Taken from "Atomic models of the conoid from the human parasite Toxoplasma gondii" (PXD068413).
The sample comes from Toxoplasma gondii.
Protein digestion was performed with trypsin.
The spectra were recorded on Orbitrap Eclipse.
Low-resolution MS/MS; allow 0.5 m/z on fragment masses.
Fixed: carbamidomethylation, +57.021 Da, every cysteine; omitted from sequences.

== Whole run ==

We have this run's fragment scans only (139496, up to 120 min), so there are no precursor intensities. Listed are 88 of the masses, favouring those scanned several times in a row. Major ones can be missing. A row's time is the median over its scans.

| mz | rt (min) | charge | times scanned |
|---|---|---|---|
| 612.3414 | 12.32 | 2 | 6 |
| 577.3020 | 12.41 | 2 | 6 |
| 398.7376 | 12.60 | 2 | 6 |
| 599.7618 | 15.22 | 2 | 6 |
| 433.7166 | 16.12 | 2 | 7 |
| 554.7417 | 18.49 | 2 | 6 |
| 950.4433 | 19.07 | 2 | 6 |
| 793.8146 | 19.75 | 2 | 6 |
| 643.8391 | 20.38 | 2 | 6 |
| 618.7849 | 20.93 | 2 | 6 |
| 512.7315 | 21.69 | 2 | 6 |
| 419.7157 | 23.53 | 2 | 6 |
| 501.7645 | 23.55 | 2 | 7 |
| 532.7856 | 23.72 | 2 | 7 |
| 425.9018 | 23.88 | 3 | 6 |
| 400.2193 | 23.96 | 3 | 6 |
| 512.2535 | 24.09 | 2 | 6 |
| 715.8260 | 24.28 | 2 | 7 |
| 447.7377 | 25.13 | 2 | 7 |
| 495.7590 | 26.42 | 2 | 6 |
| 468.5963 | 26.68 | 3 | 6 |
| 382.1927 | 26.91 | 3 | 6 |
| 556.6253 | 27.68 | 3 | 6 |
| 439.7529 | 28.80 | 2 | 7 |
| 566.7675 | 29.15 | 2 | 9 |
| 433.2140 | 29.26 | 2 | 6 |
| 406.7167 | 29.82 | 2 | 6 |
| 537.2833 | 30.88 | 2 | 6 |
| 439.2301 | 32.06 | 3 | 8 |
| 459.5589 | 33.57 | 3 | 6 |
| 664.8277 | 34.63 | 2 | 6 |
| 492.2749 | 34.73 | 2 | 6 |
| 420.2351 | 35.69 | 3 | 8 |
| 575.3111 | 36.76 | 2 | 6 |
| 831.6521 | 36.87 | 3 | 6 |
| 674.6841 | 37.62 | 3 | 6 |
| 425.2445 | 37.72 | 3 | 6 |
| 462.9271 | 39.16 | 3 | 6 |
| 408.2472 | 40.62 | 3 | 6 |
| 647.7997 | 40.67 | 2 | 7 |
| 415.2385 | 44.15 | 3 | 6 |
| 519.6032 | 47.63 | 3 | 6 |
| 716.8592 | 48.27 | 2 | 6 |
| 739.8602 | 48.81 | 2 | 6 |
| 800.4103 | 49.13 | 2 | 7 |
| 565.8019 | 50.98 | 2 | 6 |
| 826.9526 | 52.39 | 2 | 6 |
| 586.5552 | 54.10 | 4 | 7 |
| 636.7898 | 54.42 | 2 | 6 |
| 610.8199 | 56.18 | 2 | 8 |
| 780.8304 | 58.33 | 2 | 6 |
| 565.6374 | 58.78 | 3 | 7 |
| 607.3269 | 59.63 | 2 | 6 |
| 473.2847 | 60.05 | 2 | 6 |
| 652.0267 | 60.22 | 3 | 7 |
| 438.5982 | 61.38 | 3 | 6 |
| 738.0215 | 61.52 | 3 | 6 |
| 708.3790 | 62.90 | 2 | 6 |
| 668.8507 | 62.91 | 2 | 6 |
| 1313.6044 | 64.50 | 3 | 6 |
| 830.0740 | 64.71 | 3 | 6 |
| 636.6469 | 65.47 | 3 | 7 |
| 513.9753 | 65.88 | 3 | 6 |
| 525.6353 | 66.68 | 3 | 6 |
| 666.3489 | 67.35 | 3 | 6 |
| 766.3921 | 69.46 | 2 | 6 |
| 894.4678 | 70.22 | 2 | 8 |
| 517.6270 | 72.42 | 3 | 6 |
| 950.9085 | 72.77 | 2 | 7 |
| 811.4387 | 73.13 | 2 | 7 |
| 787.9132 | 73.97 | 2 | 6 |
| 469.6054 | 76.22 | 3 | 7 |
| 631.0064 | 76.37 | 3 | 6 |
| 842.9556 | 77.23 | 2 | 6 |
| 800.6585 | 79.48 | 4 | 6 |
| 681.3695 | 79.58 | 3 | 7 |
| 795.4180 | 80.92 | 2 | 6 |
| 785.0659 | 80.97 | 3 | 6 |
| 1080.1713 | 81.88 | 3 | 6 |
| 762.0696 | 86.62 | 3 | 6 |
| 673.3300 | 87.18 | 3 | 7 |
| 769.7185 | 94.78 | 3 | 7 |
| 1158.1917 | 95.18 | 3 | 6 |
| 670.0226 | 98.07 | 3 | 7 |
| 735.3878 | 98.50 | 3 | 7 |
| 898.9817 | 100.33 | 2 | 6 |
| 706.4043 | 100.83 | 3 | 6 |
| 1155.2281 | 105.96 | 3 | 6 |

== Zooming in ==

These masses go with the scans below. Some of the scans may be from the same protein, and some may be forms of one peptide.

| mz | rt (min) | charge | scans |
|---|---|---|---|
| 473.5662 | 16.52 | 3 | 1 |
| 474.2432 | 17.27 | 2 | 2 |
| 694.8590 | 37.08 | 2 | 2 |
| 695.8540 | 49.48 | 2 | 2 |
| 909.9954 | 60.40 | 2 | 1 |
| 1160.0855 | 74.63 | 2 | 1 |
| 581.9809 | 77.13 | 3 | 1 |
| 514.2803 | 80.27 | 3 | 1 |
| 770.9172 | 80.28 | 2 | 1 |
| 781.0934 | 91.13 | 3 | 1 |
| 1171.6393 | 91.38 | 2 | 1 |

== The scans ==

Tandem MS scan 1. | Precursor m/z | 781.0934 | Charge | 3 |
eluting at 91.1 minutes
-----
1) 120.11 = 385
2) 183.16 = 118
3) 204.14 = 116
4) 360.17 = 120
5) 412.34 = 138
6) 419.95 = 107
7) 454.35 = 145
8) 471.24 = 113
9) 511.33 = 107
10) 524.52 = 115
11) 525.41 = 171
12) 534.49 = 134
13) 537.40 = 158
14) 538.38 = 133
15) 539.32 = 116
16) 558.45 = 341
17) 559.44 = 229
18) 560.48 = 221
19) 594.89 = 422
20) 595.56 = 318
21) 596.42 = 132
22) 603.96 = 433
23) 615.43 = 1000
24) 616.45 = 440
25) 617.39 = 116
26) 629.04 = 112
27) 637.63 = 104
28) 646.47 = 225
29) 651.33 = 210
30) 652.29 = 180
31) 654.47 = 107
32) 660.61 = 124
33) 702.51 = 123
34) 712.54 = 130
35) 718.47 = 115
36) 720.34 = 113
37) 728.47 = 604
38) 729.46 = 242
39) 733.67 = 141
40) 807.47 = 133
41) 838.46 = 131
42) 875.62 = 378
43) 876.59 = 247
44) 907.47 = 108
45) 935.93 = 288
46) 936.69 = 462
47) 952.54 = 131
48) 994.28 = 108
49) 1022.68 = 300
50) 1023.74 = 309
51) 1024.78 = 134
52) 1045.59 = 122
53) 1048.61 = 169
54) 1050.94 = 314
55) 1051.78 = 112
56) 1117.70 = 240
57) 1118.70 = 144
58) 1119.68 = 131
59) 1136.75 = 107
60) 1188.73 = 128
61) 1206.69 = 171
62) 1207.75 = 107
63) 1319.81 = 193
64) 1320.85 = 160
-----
Proposed peptide: AGLNDPNRPIASLFFLGPTGVGK [firm, 99%]
Ions assigned:
| m/z | ion |
|---|---|
| 120.11 | imm(F) |
| 204.14 | y2+ |
| 360.17 | y4+ |
| 419.95 | b8++ |
| 454.35 | b5-NH3+ |
| 471.24 | b5+ |
| 558.45 | y6+ |
| 594.89 | b12-H2O++ |
| 603.96 | b12++ |
| 615.43 | y7+ |
| 616.45 | y7+ 13C |
| 654.47 | a7+ |
| 660.61 | b13++ |
| 728.47 | y8+ |
| 729.46 | y8+ 13C |
| 807.47 | b15++ |
| 838.46 | b8+ |
| 875.62 | y9+ |
| 876.59 | y9+ 13C |
| 1022.68 | y10+ |
| 1048.61 | b10+ |
| 1050.94 | y20++ |
| 1117.70 | y11-H2O+ |
| 1118.70 | y11-H2O+ 13C |
| 1188.73 | b12-H2O+ |
| 1206.69 | b12+ |
| 1207.75 | b12+ 13C |
| 1319.81 | b13+ |
| 1320.85 | b13+ 13C |

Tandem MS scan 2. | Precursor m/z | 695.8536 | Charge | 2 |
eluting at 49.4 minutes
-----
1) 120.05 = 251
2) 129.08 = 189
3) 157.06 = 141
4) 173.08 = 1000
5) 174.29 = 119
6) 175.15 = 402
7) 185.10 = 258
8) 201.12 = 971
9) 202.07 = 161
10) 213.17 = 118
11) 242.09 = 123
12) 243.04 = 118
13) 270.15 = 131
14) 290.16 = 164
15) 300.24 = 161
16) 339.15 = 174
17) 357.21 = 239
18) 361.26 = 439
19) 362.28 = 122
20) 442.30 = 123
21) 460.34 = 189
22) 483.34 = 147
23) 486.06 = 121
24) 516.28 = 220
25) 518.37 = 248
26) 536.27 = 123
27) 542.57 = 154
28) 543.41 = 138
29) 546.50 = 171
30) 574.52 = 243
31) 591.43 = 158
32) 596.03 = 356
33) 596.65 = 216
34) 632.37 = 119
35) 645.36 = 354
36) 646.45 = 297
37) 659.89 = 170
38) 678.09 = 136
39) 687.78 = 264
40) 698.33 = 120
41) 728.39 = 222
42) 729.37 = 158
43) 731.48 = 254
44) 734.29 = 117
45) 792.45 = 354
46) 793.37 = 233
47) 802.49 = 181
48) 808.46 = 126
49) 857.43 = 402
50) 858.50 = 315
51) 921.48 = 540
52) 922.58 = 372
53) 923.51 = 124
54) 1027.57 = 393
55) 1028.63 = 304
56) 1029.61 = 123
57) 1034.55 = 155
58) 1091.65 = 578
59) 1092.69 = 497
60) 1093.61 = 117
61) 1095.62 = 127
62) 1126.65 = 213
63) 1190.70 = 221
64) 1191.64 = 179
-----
Proposed peptide: SIVGLEM[+15.9949]ANVADR [firm, 99%]
Ions assigned:
| m/z | ion |
|---|---|
| 173.08 | a2+ |
| 175.15 | y1+ |
| 201.12 | b2+ |
| 290.16 | y2+ |
| 300.24 | b3+ |
| 357.21 | b4+ |
| 361.26 | y3+ |
| 362.28 | y3+ 13C |
| 442.30 | y4-H2O+ or a5+ |
| 460.34 | y4+ |
| 546.50 | y10++ |
| 596.03 | y11++ |
| 645.36 | y6+ |
| 728.39 | b7-H2O+ |
| 792.45 | y7+ |
| 793.37 | y7+ 13C |
| 921.48 | y8+ |
| 922.58 | y8+ 13C |
| 1034.55 | y9+ |
| 1091.65 | y10+ |
| 1092.69 | y10+ 13C |
| 1190.70 | y11+ |
| 1191.64 | y11+ 13C |

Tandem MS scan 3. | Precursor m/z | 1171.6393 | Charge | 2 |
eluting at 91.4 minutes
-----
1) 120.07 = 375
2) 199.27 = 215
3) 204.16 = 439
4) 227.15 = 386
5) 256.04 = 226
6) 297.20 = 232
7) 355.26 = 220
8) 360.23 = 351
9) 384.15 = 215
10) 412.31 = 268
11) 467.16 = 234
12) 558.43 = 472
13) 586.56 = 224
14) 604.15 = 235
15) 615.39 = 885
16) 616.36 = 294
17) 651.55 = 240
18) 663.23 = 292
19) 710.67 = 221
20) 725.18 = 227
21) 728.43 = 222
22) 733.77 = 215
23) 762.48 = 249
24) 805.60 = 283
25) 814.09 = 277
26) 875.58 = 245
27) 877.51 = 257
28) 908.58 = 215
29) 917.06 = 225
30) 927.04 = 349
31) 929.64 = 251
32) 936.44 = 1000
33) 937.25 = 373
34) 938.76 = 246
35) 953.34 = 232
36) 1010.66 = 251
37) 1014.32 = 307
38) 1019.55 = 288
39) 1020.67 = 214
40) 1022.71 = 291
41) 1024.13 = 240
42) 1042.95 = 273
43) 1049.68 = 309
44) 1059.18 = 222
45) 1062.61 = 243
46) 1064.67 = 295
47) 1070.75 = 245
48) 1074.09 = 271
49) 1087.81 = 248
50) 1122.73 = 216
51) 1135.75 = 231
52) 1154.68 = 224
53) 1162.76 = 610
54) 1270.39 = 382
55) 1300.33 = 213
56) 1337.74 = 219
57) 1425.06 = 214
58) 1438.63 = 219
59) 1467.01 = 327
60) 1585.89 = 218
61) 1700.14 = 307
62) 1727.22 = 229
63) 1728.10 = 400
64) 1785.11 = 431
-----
Proposed peptide: AGLNDPNRPIASLFFLGPTGVGK at M+1 [good, 90%]
Ions assigned:
| m/z | ion |
|---|---|
| 120.07 | imm(F) |
| 204.16 | y2+ |
| 360.23 | y4+ |
| 558.43 | y6+ |
| 604.15 | b12++ |
| 615.39 | y7+ |
| 616.36 | y7+ 13C |
| 728.43 | y8+ |
| 875.58 | y9+ |
| 936.44 | y18++ |
| 1022.71 | y10+ |
| 1135.75 | y11+ |
| 1467.01 | b14+ |
| 1585.89 | a15+ |
| 1727.22 | b16+ |

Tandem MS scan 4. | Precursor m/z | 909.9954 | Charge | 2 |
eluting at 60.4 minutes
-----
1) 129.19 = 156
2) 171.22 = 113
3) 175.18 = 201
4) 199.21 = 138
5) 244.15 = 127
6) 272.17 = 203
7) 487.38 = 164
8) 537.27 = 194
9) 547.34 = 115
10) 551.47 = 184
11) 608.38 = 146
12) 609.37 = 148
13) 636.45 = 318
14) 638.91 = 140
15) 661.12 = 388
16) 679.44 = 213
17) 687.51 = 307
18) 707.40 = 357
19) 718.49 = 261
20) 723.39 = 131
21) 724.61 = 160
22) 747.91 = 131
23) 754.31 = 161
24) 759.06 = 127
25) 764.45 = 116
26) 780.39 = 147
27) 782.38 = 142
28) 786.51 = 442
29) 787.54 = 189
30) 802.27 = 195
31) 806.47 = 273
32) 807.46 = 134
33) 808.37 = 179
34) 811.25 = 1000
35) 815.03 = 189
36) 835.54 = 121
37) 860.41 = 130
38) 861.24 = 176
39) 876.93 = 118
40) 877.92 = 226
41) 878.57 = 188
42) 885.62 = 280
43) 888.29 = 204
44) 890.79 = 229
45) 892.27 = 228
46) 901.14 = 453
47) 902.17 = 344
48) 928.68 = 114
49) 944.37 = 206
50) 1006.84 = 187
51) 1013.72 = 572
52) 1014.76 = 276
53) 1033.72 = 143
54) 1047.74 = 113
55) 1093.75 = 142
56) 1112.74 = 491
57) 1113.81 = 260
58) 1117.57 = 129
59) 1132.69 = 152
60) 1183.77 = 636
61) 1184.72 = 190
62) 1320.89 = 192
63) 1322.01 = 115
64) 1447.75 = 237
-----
Proposed peptide: VVGQDHAVQVVAEAIQR [firm, 99%]
Ions assigned:
| m/z | ion |
|---|---|
| 171.22 | a2+ |
| 175.18 | y1+ |
| 199.21 | b2+ |
| 487.38 | y4+ |
| 608.38 | a6+ |
| 636.45 | b6+ |
| 661.12 | y12++ |
| 679.44 | a7+ |
| 687.51 | y6+ |
| 707.40 | b7+ |
| 718.49 | y13++ |
| 759.06 | b15++ |
| 786.51 | y7+ |
| 787.54 | y7+ 13C |
| 806.47 | b8+ |
| 807.46 | b8+ 13C |
| 811.25 | y15++ |
| 885.62 | y8+ |
| 901.14 | precursor-H2O++ |
| 1013.72 | y9+ |
| 1014.76 | y9+ 13C |
| 1033.72 | b10+ |
| 1112.74 | y10+ |
| 1113.81 | y10+ 13C |
| 1132.69 | b11+ |
| 1183.77 | y11+ |
| 1184.72 | y11+ 13C |
| 1320.89 | y12+ |
| 1322.01 | y12+ 13C |

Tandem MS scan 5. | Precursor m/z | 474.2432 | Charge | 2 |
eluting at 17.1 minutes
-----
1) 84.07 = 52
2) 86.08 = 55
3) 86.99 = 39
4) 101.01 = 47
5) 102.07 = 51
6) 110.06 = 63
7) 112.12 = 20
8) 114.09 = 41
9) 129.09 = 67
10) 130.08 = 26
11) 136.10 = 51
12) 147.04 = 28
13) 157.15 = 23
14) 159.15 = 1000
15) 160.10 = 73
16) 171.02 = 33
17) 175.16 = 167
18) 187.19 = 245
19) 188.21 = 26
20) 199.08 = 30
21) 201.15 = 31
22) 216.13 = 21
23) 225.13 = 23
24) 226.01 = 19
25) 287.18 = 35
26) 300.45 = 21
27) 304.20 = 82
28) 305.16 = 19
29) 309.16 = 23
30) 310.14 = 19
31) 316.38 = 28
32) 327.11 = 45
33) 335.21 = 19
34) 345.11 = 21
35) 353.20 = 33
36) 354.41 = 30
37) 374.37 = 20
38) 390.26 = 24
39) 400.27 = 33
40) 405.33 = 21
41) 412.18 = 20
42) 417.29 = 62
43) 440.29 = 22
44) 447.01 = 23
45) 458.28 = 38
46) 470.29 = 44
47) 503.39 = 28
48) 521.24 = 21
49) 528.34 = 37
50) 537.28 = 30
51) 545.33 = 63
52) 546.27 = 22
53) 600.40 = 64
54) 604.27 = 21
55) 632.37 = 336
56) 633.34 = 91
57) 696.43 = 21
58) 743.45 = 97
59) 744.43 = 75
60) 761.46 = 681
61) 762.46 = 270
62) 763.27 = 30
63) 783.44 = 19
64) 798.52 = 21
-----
Proposed peptide: SVESQIER [firm, 99%]
Ions assigned:
| m/z | ion |
|---|---|
| 86.08 | imm(L/I) |
| 157.15 | y1-H2O+ |
| 159.15 | a2+ |
| 175.16 | y1+ |
| 187.19 | b2+ |
| 287.18 | y2-NH3+ |
| 304.20 | y2+ |
| 400.27 | y3-NH3+ |
| 417.29 | y3+ |
| 528.34 | y4-NH3+ |
| 545.33 | y4+ |
| 546.27 | y4+ 13C |
| 632.37 | y5+ |
| 633.34 | y5+ 13C |
| 743.45 | y6-H2O+ |
| 761.46 | y6+ |
| 762.46 | y6+ 13C |

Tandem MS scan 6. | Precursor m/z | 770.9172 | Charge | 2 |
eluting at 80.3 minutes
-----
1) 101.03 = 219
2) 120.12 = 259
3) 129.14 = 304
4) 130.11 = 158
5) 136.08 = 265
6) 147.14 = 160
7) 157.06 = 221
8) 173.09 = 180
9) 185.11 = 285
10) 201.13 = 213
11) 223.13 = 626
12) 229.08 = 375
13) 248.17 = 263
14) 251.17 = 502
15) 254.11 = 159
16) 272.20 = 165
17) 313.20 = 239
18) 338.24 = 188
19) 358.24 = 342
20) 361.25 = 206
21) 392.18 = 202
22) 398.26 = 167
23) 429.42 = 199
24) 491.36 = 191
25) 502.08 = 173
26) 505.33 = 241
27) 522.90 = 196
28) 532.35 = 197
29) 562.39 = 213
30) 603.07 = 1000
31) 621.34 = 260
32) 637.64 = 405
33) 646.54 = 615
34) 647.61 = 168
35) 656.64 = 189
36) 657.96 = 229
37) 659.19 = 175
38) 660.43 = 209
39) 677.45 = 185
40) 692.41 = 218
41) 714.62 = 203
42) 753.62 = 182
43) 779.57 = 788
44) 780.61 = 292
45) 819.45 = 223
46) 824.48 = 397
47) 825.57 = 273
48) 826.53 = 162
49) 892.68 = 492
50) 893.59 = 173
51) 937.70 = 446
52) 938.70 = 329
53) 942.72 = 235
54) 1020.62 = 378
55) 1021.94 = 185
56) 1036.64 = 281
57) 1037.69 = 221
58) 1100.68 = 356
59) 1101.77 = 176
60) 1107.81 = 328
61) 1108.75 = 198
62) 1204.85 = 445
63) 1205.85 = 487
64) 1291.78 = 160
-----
Proposed peptide: IDEFVIFDSLSKK [firm, 99%]
Ions assigned:
| m/z | ion |
|---|---|
| 120.12 | imm(F) |
| 129.14 | y1-H2O+ |
| 147.14 | y1+ |
| 201.13 | a2+ |
| 229.08 | b2+ |
| 358.24 | b3+ |
| 505.33 | b4+ |
| 562.39 | y5+ |
| 660.43 | y6-NH3+ |
| 677.45 | y6+ |
| 714.62 | y12++ |
| 824.48 | y7+ |
| 825.57 | y7+ 13C |
| 937.70 | y8+ |
| 938.70 | y8+ 13C |
| 1036.64 | y9+ |
| 1037.69 | y9+ 13C |

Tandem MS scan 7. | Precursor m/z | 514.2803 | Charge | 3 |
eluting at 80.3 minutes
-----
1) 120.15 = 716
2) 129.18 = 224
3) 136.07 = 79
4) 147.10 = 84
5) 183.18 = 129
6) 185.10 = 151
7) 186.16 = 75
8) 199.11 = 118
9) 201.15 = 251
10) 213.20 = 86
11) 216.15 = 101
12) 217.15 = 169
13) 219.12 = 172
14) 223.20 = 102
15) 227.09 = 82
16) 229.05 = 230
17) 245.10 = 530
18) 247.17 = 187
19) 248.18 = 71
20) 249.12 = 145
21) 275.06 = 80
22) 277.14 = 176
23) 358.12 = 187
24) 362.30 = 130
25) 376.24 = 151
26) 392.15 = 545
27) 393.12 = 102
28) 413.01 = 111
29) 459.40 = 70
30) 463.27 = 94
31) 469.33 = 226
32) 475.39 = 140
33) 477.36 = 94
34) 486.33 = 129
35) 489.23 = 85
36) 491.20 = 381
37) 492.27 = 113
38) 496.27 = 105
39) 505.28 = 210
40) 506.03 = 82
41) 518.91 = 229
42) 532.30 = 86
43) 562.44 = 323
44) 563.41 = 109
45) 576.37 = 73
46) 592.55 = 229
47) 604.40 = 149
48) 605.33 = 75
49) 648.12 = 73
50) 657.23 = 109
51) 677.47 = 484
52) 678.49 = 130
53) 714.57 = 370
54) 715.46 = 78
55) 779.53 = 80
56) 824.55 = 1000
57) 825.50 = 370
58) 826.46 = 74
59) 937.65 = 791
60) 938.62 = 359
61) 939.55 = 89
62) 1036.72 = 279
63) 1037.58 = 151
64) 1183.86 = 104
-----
Same neutral mass as scan 6, at another charge and at about the same time. The peaks in common include that scan's b4+, y1+, y5+, y6+, y7+, y8+, y9+ and y12++.
Proposed peptide: IDEFVIFDSLSKK [firm, 99%]
Ions assigned:
| m/z | ion |
|---|---|
| 120.15 | imm(F) |
| 129.18 | y1-H2O+ |
| 147.10 | y1+ |
| 201.15 | a2+ |
| 229.05 | b2+ |
| 358.12 | b3+ |
| 362.30 | y3+ |
| 413.01 | y7++ |
| 469.33 | y8++ |
| 475.39 | y4+ |
| 505.28 | b4+ |
| 518.91 | y9++ |
| 562.44 | y5+ |
| 563.41 | y5+ 13C |
| 576.37 | a5+ |
| 592.55 | y10++ |
| 604.40 | b5+ |
| 605.33 | b5+ 13C |
| 648.12 | y11-H2O++ |
| 657.23 | y11++ |
| 677.47 | y6+ |
| 678.49 | y6+ 13C |
| 714.57 | y12++ |
| 824.55 | y7+ |
| 825.50 | y7+ 13C |
| 937.65 | y8+ |
| 938.62 | y8+ 13C |
| 1036.72 | y9+ |
| 1037.58 | y9+ 13C |
| 1183.86 | y10+ |

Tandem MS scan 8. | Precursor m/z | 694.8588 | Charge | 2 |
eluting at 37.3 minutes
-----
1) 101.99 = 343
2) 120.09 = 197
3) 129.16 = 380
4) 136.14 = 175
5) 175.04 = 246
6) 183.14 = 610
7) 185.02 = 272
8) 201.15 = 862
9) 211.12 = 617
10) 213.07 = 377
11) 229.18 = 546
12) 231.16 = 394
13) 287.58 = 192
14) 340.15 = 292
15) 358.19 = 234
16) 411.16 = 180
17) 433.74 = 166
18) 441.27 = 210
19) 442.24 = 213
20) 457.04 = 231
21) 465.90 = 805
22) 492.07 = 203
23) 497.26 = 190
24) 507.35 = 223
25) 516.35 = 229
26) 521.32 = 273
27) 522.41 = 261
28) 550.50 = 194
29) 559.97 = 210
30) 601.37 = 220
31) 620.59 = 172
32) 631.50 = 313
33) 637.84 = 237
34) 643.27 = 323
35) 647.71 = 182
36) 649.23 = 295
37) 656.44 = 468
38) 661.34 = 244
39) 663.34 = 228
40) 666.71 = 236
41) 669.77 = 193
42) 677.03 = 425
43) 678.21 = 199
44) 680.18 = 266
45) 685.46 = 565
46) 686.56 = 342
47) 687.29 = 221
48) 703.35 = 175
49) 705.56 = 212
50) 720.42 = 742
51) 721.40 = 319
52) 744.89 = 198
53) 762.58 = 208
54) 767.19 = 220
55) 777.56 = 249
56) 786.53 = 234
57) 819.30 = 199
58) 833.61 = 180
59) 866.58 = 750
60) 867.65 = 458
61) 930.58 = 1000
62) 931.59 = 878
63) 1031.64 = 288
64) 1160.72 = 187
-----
Proposed peptide: EVETPIAQNM[+15.9949]LK [firm, 99%]
Ions assigned:
| m/z | ion |
|---|---|
| 101.99 | a1+ |
| 129.16 | y1-H2O+ |
| 201.15 | a2+ |
| 211.12 | b2-H2O+ |
| 229.18 | b2+ |
| 340.15 | b3-H2O+ |
| 358.19 | b3+ |
| 441.27 | b4-H2O+ |
| 465.90 | y8++ |
| 516.35 | y9++ |
| 521.32 | y4+ |
| 703.35 | y6-NH3+ |
| 720.42 | y6+ |
| 721.40 | y6+ 13C |
| 833.61 | y7+ |
| 930.58 | y8+ |
| 1031.64 | y9+ |
| 1160.72 | y10+ |

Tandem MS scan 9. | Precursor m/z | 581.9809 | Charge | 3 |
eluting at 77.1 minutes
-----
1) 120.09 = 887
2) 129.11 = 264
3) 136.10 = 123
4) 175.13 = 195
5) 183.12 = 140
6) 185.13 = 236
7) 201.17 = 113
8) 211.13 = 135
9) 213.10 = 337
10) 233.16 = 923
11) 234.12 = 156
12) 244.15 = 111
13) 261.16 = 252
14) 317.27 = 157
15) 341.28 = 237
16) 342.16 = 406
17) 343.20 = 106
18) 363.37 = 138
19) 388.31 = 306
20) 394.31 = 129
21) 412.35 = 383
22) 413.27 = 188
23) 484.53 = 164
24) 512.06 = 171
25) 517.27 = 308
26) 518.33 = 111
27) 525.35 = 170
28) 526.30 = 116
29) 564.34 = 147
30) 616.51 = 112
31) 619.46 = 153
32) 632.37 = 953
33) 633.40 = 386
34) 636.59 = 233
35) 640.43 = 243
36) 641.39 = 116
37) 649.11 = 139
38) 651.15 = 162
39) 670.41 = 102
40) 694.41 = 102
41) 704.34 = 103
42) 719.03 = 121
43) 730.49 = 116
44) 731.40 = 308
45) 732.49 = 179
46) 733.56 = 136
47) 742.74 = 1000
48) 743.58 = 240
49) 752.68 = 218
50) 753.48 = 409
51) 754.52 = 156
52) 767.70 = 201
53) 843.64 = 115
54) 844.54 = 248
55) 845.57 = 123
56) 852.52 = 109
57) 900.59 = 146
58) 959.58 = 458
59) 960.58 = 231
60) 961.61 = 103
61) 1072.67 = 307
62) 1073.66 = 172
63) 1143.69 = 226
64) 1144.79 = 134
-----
Proposed peptide: FLPDKAIDLVDEAAAR [firm, 99%]
Ions assigned:
| m/z | ion |
|---|---|
| 120.09 | imm(F) |
| 175.13 | y1+ |
| 233.16 | a2+ |
| 261.16 | b2+ |
| 317.27 | y3+ |
| 388.31 | y4+ |
| 517.27 | y5+ |
| 518.33 | y5+ 13C |
| 632.37 | y6+ |
| 633.40 | y6+ 13C |
| 636.59 | y12++ |
| 731.40 | y7+ |
| 732.49 | y7+ 13C |
| 742.74 | y14++ |
| 844.54 | y8+ |
| 845.57 | y8+ 13C |
| 900.59 | b8+ |
| 959.58 | y9+ |
| 960.58 | y9+ 13C |
| 1072.67 | y10+ |
| 1073.66 | y10+ 13C |
| 1143.69 | y11+ |
| 1144.79 | y11+ 13C |

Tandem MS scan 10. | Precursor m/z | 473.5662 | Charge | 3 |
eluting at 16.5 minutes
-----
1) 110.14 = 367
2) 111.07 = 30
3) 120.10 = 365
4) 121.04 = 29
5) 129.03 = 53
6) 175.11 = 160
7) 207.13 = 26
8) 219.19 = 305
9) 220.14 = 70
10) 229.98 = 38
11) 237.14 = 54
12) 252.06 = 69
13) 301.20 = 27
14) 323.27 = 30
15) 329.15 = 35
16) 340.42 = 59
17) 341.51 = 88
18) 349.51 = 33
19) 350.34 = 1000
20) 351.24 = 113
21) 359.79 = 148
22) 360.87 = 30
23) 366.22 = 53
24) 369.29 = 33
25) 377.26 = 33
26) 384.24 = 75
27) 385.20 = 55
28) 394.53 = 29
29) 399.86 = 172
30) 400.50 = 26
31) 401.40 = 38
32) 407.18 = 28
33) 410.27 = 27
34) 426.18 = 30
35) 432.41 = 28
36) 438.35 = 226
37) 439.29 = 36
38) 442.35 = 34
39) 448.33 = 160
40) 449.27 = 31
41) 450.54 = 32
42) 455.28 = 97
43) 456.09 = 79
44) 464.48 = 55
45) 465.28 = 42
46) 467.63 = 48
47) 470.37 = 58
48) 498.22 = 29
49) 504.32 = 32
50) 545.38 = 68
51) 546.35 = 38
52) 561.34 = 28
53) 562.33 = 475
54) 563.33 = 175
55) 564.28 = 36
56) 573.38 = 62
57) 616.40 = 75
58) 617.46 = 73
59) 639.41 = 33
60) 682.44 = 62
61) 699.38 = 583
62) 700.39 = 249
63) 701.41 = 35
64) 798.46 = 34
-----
Proposed peptide: no reliable match

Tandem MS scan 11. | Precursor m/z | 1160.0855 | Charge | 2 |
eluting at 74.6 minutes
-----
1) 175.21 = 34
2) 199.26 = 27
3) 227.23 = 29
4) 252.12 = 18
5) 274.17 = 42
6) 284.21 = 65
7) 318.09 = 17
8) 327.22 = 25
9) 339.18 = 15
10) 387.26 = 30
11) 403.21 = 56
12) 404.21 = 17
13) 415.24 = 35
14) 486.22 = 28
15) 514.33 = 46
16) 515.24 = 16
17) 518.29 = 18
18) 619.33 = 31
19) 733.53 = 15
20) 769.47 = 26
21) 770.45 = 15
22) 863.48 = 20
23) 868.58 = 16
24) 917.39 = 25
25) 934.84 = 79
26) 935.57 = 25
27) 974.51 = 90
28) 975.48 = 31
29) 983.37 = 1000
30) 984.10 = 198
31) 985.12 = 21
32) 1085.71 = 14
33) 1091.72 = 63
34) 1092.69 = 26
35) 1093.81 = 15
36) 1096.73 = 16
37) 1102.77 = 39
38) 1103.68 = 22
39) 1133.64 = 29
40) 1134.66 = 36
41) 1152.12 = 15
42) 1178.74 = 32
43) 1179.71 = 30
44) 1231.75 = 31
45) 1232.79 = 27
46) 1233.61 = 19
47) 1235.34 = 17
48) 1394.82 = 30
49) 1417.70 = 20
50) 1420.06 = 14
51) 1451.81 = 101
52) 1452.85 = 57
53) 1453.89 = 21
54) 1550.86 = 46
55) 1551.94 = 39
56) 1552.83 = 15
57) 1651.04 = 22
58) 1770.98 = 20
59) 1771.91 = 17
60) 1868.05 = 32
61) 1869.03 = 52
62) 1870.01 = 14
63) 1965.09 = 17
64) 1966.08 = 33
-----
Proposed peptide: LLGAPPGYVGYEQGGQLTDEVR [firm, 99%]
Ions assigned:
| m/z | ion |
|---|---|
| 175.21 | y1+ |
| 199.26 | a2+ |
| 227.23 | b2+ |
| 274.17 | y2+ |
| 284.21 | b3+ |
| 327.22 | a4+ |
| 403.21 | y3+ |
| 404.21 | y3+ 13C |
| 518.29 | y4+ |
| 619.33 | y5+ |
| 769.47 | b8+ |
| 770.45 | b8+ 13C |
| 868.58 | b9+ |
| 917.39 | y8+ |
| 934.84 | y17++ |
| 974.51 | y9+ |
| 975.48 | y9+ 13C |
| 983.37 | y18++ |
| 1102.77 | y10+ |
| 1231.75 | y11+ |
| 1232.79 | y11+ 13C |
| 1394.82 | y12+ |
| 1451.81 | y13+ |
| 1452.85 | y13+ 13C |
| 1550.86 | y14+ |
| 1551.94 | y14+ 13C |
| 1868.05 | y17+ |

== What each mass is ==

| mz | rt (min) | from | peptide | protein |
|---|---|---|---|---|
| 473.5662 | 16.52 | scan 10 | not assigned | - |
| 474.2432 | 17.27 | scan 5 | SVESQIER | ClpB, putative (S8FDW1) |
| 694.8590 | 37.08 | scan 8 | EVETPIAQNM[+15.9949]LK | ClpB, putative (S8FDW1) |
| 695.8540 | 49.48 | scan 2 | SIVGLEM[+15.9949]ANVADR | ClpB, putative (S8FDW1) |
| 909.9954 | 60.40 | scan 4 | VVGQDHAVQVVAEAIQR | ClpB, putative (S8FDW1) |
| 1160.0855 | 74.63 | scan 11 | LLGAPPGYVGYEQGGQLTDEVR | ClpB, putative (S8FDW1) |
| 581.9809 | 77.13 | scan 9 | FLPDKAIDLVDEAAAR | ClpB, putative (S8FDW1) |
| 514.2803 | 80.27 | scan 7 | IDEFVIFDSLSKK | ClpB, putative (S8FDW1) |
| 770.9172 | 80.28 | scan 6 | IDEFVIFDSLSKK | ClpB, putative (S8FDW1) |
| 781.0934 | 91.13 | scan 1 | AGLNDPNRPIASLFFLGPTGVGK | ClpB, putative (S8FDW1) |
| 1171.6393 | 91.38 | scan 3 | AGLNDPNRPIASLFFLGPTGVGK at M+1 | ClpB, putative (S8FDW1) |

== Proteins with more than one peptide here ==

- Scans 1, 2, 3, 4, 5, 6, 7, 8, 9 and 11: 8 peptides of ClpB, putative (TGME49_275690, S8FDW1). These scans cover residues 534-549, 597-604, 728-744, 747-769, 804-825, 916-928, 932-944 and 983-994 of its 1022 residues.